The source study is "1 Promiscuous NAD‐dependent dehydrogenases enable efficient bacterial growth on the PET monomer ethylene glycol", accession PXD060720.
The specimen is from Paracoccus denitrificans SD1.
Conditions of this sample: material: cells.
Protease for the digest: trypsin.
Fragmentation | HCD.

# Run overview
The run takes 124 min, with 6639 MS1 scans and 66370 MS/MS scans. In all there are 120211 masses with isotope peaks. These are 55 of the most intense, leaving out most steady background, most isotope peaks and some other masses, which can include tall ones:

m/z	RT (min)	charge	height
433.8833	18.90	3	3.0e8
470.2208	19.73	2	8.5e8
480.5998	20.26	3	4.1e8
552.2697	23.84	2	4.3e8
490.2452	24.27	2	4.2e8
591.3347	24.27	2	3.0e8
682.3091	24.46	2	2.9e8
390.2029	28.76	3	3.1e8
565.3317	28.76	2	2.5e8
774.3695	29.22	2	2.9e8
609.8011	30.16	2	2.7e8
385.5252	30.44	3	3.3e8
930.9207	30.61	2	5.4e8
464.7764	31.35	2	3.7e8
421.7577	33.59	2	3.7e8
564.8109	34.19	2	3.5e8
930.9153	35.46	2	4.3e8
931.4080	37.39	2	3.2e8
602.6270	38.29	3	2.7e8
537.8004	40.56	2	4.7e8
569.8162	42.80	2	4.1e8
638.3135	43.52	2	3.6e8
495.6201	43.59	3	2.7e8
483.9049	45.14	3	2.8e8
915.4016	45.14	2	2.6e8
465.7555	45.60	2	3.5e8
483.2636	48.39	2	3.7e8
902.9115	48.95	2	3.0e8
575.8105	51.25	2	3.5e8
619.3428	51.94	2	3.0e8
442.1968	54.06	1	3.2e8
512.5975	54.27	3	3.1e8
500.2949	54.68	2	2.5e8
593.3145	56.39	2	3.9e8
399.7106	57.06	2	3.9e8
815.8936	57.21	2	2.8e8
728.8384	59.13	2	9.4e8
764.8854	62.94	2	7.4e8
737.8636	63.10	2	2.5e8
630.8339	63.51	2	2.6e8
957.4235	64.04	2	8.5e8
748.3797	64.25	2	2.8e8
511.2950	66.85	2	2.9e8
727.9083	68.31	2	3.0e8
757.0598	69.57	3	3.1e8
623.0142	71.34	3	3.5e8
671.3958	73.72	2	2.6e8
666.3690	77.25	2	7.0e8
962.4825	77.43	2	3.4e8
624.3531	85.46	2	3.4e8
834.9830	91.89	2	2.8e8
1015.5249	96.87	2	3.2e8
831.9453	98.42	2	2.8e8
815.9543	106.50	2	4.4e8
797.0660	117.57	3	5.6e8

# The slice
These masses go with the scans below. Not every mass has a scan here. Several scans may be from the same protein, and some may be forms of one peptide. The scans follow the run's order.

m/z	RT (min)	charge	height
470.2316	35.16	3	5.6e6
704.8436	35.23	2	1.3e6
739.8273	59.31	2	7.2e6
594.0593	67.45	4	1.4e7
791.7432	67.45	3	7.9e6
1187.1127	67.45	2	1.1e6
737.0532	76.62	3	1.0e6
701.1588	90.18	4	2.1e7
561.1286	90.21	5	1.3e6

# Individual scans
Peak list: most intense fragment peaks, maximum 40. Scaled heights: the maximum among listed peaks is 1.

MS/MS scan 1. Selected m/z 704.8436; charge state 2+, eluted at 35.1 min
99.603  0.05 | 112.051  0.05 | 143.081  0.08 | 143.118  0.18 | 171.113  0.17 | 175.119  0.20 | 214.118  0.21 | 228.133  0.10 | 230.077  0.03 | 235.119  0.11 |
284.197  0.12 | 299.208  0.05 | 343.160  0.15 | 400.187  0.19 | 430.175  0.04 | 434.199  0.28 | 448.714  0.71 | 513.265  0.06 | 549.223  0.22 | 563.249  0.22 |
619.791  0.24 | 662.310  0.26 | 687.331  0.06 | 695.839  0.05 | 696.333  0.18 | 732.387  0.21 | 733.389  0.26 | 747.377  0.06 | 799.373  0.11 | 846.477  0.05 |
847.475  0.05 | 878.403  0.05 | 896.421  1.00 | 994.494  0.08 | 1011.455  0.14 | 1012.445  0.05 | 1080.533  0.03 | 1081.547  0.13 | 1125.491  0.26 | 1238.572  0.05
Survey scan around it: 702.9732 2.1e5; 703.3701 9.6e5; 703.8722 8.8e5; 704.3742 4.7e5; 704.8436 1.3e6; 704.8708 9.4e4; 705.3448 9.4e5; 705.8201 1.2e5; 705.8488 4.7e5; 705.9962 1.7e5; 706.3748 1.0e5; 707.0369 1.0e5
Peaks accounted for:
ion	m/z
y1 +R	175.119
y4 +GSD	434.199
y5 +D	549.223
y6 +L	662.310
y7 +H	799.373
y7++	400.187
y8 +P	896.421
y8++	448.714
y9 +D	1011.455
y10 +N	1125.491
y10++	563.249
y11 +I	1238.572
y11++	619.791
b2 +GL	171.113
b3 +I	284.197
b5 +ND	513.265
b7 +PH	747.377
y8-H2O	878.403
a2	143.118
p-H2O++	695.839
p-NH3++	696.333
internal IN	228.133
internal ND	230.077
internal PH	235.119
internal IND	343.160
Match: GLINDPHLDGSDR
P(correct): 0.99
Protein: Phospho-2-dehydro-3-deoxyheptonate aldolase (Pden_4791, A1BBF8)

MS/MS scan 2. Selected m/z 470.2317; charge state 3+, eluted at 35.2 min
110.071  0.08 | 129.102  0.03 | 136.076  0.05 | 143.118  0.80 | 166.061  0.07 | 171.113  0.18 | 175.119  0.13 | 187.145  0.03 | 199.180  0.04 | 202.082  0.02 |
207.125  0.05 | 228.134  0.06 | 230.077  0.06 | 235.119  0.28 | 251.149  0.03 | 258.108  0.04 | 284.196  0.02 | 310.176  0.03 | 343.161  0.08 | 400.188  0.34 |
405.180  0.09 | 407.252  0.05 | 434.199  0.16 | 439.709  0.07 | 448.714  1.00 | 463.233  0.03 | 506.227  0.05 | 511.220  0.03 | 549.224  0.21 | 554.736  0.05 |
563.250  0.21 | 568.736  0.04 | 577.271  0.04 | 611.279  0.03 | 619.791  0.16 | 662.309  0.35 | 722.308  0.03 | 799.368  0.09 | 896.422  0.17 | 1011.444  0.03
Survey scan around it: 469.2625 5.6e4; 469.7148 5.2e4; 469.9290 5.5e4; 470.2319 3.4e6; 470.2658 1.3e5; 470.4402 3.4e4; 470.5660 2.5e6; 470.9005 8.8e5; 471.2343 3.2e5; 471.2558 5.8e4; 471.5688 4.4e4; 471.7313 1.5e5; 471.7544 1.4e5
The same neutral mass as scan 1, at another charge and at about the same time. Recurring here: scan 1's y6, y7, y7++, y8, y8++, y9, y10++ and y11++.
Peaks accounted for:
ion	m/z
y1 +R	175.119
y4 +GSD	434.199
y5 +D	549.224
y6 +L	662.309
y7 +H	799.368
y7++	400.188
y8 +P	896.422
y8++	448.714
y9 +D	1011.444
y9++	506.227
y10++ +N	563.250
y11++ +I	619.791
b2 +GL	171.113
b3 +I	284.196
y8-H2O++	439.709
y10-NH3++	554.736
y11-NH3++	611.279
a2	143.118
internal ND-CO	202.082
internal PH-CO	207.125
internal IN	228.134
internal ND	230.077
internal PH	235.119
internal HL	251.149
internal IND	343.161
internal DPHL	463.233
H immonium	110.071
Match: GLINDPHLDGSDR
P(correct): 0.99
Protein: Phospho-2-dehydro-3-deoxyheptonate aldolase (Pden_4791, A1BBF8)

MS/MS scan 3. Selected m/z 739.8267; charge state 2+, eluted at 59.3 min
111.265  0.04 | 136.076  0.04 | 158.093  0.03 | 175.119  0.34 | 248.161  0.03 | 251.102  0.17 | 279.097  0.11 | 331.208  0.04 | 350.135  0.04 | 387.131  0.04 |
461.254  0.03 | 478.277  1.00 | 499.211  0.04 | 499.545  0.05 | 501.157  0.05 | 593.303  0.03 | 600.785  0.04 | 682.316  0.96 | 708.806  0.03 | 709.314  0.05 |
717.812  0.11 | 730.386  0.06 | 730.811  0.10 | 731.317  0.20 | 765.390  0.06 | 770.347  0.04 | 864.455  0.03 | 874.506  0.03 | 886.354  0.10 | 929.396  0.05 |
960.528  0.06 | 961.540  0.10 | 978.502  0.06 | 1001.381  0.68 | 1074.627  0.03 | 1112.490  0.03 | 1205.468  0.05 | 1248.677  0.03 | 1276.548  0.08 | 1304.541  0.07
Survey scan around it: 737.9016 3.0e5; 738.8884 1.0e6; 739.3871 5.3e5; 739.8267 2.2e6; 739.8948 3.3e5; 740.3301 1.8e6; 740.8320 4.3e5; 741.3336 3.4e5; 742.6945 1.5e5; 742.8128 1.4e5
Peaks accounted for: none
Match: unassigned

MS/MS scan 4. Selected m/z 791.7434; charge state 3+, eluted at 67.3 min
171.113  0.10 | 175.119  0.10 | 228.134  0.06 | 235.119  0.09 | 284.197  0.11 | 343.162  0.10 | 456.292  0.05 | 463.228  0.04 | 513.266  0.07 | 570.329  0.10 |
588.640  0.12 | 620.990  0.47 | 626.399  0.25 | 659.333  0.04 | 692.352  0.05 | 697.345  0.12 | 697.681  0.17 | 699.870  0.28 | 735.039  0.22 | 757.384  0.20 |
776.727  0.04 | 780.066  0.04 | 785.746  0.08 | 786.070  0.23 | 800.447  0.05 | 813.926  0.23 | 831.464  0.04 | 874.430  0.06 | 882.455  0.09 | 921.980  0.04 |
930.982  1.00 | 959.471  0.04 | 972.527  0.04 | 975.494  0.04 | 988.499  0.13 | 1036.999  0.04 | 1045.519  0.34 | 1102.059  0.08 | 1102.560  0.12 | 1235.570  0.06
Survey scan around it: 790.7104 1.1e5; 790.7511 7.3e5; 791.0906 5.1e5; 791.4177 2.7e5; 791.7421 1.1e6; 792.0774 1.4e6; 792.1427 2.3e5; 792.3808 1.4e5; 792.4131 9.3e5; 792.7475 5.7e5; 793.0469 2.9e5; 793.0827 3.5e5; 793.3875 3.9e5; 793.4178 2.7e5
Relative to scan 2, the neutral mass is about 964.54 Da heavier. Recurring here: scan 2's b2, b3 and y1. Shifted by that mass, divided by the ion's charge: that scan's y7++ to 882.455 (y16++ here), y8++ to 930.982 (y17++ here), y9++ to 988.499 (y18++ here), y10++ to 1045.519 (y19++ here), y11++ to 1102.059 (y20++ here).
Peaks accounted for:
ion	m/z
y1 +R	175.119
y4 +PLA	456.292
y6 +GL	626.399
y10++	570.329
y13++ +GSD	699.870
y14++ +D	757.384
y15++ +L	813.926
y16++ +H	882.455
y17++ +P	930.982
y18++ +D	988.499
y19++ +N	1045.519
y19+++	697.345
y20++ +I	1102.059
y20+++	735.039
b2 +GL	171.113
b3 +I	284.197
b5 +ND	513.266
b9	975.494
b18++	959.471
y17-H2O++	921.980
y19-NH3++	1036.999
p-H2O+++	785.746
p-NH3+++	786.070
internal IN	228.134
internal PH	235.119
internal IND	343.162
internal DPHL	463.228
y19+++ M+1	697.681
y20++ M+1	1102.560
Match: GLINDPHLDGSDRIEDGLPLAR
P(correct): 0.99
Protein: Phospho-2-dehydro-3-deoxyheptonate aldolase (Pden_4791, A1BBF8)

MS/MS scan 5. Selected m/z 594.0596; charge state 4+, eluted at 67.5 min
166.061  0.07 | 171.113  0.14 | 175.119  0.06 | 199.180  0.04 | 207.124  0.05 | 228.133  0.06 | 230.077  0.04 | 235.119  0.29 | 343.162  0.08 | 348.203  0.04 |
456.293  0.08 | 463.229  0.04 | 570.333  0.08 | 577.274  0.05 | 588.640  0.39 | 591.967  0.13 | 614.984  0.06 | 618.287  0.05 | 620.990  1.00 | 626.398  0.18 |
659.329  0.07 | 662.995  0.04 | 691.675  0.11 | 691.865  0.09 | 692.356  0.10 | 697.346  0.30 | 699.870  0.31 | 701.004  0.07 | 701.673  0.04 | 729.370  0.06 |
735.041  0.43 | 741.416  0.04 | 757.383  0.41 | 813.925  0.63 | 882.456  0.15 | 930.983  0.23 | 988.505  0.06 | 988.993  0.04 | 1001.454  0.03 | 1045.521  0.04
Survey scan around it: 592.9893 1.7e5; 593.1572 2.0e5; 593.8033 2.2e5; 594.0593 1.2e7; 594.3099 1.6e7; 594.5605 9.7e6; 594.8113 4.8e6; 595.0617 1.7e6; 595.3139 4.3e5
Same neutral mass as scan 4, at another charge and at about the same time. Recurring here: that scan's y13++, y14++, y15++, y16++, y17++, y19++, y19+++ and y20+++.
Peaks accounted for:
ion	m/z
y1 +R	175.119
y4 +PLA	456.293
y6 +GL	626.398
y10++	570.333
y13++ +GSD	699.870
y14++ +D	757.383
y15++ +L	813.925
y16++ +H	882.456
y16+++	588.640
y17++ +P	930.983
y17+++	620.990
y18+++ +D	659.329
y19++ +N	1045.521
y19+++	697.346
y20+++ +I	735.041
b2 +GL	171.113
b7-H2O	729.370
internal PH-CO	207.124
internal IN	228.133
internal ND	230.077
internal PH	235.119
internal IND	343.162
internal PHL	348.203
internal DPHL	463.229
Match: GLINDPHLDGSDRIEDGLPLAR
P(correct): 0.99
Protein: Phospho-2-dehydro-3-deoxyheptonate aldolase (Pden_4791, A1BBF8)

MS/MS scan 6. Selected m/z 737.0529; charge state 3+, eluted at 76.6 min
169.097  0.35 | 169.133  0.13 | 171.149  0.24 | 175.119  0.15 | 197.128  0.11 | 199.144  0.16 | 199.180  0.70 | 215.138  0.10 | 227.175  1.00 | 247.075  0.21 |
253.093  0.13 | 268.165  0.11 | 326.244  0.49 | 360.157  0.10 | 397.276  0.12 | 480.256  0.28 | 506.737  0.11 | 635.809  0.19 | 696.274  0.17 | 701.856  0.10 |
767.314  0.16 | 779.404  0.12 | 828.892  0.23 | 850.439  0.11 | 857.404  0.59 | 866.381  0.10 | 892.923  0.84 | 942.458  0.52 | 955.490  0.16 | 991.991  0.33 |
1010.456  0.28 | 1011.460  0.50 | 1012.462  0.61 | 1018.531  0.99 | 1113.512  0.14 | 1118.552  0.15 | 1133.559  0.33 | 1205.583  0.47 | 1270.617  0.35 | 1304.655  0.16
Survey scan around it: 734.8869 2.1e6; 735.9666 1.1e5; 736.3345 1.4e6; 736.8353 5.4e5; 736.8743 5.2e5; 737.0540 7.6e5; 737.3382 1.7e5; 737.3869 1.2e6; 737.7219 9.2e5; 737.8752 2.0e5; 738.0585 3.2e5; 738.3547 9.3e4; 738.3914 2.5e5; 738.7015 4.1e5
Peaks accounted for:
ion	m/z
y1 +R	175.119
y4 +YAA	480.256
y7 +ALD	779.404
y8 +A	850.439
y10 +PA	1018.531
y11 +D	1133.559
y12 +H	1270.617
y12++	635.809
y16++	828.892
y17++ +G	857.404
y18++ +A	892.923
y19++ +V	942.458
y20++ +V	991.991
b2 +LL	227.175
b3 +V	326.244
a2	199.180
internal PA	169.097
internal VV-CO	171.149
internal VV	199.144
internal HD	253.093
Match: LLVVAGPCSVHDPAAALDYAAR
P(correct): 0.90
Protein: Phospho-2-dehydro-3-deoxyheptonate aldolase (Pden_4791, A1BBF8)

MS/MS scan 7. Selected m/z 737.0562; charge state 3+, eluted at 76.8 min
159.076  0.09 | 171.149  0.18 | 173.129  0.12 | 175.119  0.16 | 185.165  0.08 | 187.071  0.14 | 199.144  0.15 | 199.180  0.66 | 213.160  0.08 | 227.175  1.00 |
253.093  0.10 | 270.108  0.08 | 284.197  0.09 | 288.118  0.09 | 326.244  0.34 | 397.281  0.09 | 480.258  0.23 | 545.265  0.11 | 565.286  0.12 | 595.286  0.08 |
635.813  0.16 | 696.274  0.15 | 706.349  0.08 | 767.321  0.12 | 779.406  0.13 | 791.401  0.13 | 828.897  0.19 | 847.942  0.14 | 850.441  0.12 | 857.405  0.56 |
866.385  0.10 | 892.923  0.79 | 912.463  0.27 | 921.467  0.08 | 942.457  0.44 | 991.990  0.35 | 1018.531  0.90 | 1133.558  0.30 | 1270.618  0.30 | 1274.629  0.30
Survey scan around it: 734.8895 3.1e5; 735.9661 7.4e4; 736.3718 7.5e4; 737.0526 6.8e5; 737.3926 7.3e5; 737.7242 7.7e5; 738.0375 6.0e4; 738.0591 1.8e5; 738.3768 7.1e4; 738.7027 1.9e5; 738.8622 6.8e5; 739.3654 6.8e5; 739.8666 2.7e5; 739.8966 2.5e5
Same precursor as scan 6 and at about the same time. The peaks in common include scan 6's y11, y12, y12++, y16++, y17++, y18++, y19++ and y20++.
Peaks accounted for:
ion	m/z
y1 +R	175.119
y4 +YAA	480.258
y5 +D	595.286
y7 +AL	779.406
y8 +A	850.441
y10 +PA	1018.531
y11 +D	1133.558
y12 +H	1270.618
y12++	635.813
y16++	828.897
y17++ +G	857.405
y18++ +A	892.923
y19++ +V	942.457
y20++ +V	991.990
b2 +LL	227.175
b3 +V	326.244
a2	199.180
internal VV-CO	171.149
internal LV-CO	185.165
internal VV	199.144
internal LV	213.160
internal HD	253.093
Match: LLVVAGPCSVHDPAAALDYAAR
P(correct): 0.90
Protein: Phospho-2-dehydro-3-deoxyheptonate aldolase (Pden_4791, A1BBF8)

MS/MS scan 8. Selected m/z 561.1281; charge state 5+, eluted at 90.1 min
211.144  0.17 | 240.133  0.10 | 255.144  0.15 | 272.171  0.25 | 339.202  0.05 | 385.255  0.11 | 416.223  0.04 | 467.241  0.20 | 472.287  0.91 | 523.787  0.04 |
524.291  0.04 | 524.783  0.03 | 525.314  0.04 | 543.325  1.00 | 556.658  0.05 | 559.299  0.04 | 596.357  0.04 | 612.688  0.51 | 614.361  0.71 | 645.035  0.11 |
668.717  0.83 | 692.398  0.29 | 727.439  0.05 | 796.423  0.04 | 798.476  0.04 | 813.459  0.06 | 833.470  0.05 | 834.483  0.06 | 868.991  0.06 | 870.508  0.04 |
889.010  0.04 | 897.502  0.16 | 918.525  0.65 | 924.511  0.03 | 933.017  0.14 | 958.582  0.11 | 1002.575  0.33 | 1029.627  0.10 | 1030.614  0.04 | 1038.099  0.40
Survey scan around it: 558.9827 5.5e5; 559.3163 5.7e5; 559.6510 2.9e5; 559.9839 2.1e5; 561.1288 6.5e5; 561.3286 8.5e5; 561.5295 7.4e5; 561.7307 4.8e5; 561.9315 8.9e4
Peaks accounted for:
ion	m/z
y2 +PR	272.171
y3 +L	385.255
y4 +S	472.287
y5 +A	543.325
y6 +A	614.361
y7 +L	727.439
y8 +A	798.476
b2 +PI	211.144
b3 +Q	339.202
b7	796.423
b8++ +H	467.241
b9++ +I	523.787
b10++ +A	559.299
b15++	834.483
b15+++	556.658
b17++ +PA	918.525
b17+++	612.688
b18+++ +P	645.035
b19++ +A	1002.575
b19+++	668.717
b20++ +A	1038.099
b20+++	692.398
y2-NH3	255.144
y5-H2O	525.314
y6-H2O	596.357
internal APA	240.133
b9++ M+1	524.291
Match: PIQTENLHIAALRPLPAPAALAASLPR
P(correct): 0.99
Protein: Phospho-2-dehydro-3-deoxyheptonate aldolase (Pden_4791, A1BBF8)

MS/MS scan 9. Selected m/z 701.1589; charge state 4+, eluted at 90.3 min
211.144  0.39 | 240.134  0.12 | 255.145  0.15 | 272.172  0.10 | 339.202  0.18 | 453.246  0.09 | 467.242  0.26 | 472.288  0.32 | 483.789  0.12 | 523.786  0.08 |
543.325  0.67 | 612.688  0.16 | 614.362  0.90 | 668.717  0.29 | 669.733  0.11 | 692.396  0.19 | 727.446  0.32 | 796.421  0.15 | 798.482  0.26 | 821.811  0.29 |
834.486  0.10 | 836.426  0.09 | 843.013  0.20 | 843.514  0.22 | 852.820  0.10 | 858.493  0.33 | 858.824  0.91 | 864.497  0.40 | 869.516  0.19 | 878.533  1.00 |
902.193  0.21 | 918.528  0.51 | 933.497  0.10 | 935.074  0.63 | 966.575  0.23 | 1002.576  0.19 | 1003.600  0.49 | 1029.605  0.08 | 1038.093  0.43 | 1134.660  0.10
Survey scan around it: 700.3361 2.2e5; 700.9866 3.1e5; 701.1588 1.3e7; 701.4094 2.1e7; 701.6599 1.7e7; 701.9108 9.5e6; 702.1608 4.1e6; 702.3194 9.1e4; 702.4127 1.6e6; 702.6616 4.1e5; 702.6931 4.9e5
The same neutral mass as scan 8, in a different charge state and at about the same time. Shared peaks include scan 8's b20++, b20+++, y2, y4, y5, y6, y7 and y8.
Peaks accounted for:
ion	m/z
y2 +PR	272.172
y4 +SL	472.288
y5 +A	543.325
y6 +A	614.362
y7 +L	727.446
y8 +A	798.482
y9 +A	869.516
y10 +P	966.575
y10++	483.789
y12 +PA	1134.660
y17++	843.013
y18++ +A	878.533
y19++ +I	935.074
y20++ +H	1003.600
y24+++	821.811
y25+++ +Q	864.497
y26+++ +I	902.193
b2 +PI	211.144
b3 +Q	339.202
b7	796.421
b8++ +H	467.242
b9++ +I	523.786
b15++	834.486
b17++ +PA	918.528
b17+++	612.688
b19++ +PA	1002.576
b19+++	668.717
b20++ +A	1038.093
b20+++	692.396
y2-NH3	255.145
internal APA	240.134
y17++ M+1	843.514
Match: PIQTENLHIAALRPLPAPAALAASLPR
P(correct): 0.99
Protein: Phospho-2-dehydro-3-deoxyheptonate aldolase (Pden_4791, A1BBF8)

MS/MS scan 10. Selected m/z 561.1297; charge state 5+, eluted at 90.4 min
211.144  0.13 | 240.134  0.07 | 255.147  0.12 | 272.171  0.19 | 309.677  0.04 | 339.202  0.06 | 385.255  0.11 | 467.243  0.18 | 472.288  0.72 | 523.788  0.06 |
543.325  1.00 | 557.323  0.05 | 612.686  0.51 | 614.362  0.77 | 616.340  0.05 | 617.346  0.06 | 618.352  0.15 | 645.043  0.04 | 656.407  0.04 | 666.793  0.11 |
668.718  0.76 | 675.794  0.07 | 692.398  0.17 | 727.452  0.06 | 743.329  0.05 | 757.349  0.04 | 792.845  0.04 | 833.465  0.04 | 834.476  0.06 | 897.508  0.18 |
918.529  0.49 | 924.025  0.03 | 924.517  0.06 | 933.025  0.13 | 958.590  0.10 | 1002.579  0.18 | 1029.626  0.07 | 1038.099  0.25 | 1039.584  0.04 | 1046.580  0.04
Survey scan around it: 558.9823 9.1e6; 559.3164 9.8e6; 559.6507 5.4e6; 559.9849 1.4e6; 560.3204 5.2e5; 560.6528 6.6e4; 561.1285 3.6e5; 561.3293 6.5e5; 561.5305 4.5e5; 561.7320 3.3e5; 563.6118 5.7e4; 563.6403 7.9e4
The same neutral mass as scan 9, in a different charge state and at about the same time. Recurring here: that scan's b19+++, b20++, b20+++, y2, y4, y5, y6 and y7.
Peaks accounted for:
ion	m/z
y2 +PR	272.171
y3 +L	385.255
y4 +S	472.288
y5 +A	543.325
y6 +A	614.362
y7 +L	727.452
b2 +PI	211.144
b3 +Q	339.202
b8++	467.243
b9 +I	1046.580
b9++	523.788
b15++	834.476
b17++ +PA	918.529
b17+++	612.686
b18+++ +P	645.043
b19++ +A	1002.579
b19+++	668.718
b20++ +A	1038.099
b20+++	692.398
y2-NH3	255.147
internal APA	240.134
Match: PIQTENLHIAALRPLPAPAALAASLPR
P(correct): 0.99
Protein: Phospho-2-dehydro-3-deoxyheptonate aldolase (Pden_4791, A1BBF8)

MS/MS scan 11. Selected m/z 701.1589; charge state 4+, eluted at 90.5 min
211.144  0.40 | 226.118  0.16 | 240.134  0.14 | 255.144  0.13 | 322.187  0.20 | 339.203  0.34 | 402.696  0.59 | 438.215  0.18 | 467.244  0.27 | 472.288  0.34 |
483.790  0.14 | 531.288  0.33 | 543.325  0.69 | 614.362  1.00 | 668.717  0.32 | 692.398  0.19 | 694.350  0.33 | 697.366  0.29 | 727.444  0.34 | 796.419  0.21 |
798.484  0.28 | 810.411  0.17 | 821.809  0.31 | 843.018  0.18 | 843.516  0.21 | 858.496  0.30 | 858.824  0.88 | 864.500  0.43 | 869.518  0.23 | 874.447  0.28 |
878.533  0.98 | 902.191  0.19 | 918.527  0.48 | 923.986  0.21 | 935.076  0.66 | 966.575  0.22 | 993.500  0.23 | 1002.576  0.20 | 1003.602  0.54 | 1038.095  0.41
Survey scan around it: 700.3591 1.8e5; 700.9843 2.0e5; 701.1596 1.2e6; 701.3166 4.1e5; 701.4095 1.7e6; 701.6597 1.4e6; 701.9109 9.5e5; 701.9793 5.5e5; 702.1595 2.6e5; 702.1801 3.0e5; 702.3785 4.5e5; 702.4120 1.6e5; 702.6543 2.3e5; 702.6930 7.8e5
Same precursor as scan 9 and at about the same time. The peaks in common include scan 9's y10++, y17++, y18++, y19++, y20++, y24+++, y25+++ and y26+++.
Peaks accounted for:
ion	m/z
y4	472.288
y5 +A	543.325
y6 +A	614.362
y7 +L	727.444
y8 +A	798.484
y9 +A	869.518
y10 +P	966.575
y10++	483.790
y17++	843.018
y18++ +A	878.533
y19++ +I	935.076
y20++ +H	1003.602
y24+++	821.809
y25+++ +Q	864.500
y26+++ +I	902.191
b2 +PI	211.144
b3 +Q	339.203
b7	796.419
b8++ +H	467.244
b17++	918.527
b19++ +PA	1002.576
b19+++	668.717
b20++ +A	1038.095
b20+++	692.398
y2-NH3	255.144
internal APA	240.134
internal HIA	322.187
y17++ M+1	843.516
Match: PIQTENLHIAALRPLPAPAALAASLPR
P(correct): 0.99
Protein: Phospho-2-dehydro-3-deoxyheptonate aldolase (Pden_4791, A1BBF8)

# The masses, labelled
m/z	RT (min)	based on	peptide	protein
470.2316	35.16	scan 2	GLINDPHLDGSDR	Phospho-2-dehydro-3-deoxyheptonate aldolase (A1BBF8)
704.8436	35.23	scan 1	GLINDPHLDGSDR	Phospho-2-dehydro-3-deoxyheptonate aldolase (A1BBF8)
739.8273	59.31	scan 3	no label	-
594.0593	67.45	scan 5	GLINDPHLDGSDRIEDGLPLAR	Phospho-2-dehydro-3-deoxyheptonate aldolase (A1BBF8)
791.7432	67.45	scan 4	GLINDPHLDGSDRIEDGLPLAR	Phospho-2-dehydro-3-deoxyheptonate aldolase (A1BBF8)
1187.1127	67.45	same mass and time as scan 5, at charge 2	GLINDPHLDGSDRIEDGLPLAR	Phospho-2-dehydro-3-deoxyheptonate aldolase (A1BBF8)
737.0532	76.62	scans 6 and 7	LLVVAGPCSVHDPAAALDYAAR	Phospho-2-dehydro-3-deoxyheptonate aldolase (A1BBF8)
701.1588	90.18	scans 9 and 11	PIQTENLHIAALRPLPAPAALAASLPR	Phospho-2-dehydro-3-deoxyheptonate aldolase (A1BBF8)
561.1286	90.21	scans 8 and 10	PIQTENLHIAALRPLPAPAALAASLPR	Phospho-2-dehydro-3-deoxyheptonate aldolase (A1BBF8)

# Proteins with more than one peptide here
- Scans 1, 2, 4, 5, 6, 7, 8, 9, 10 and 11: 4 peptides of Phospho-2-dehydro-3-deoxyheptonate aldolase (Pden_4791, A1BBF8). These scans cover residues 15-41, 67-88 and 119-140 of its 367 residues.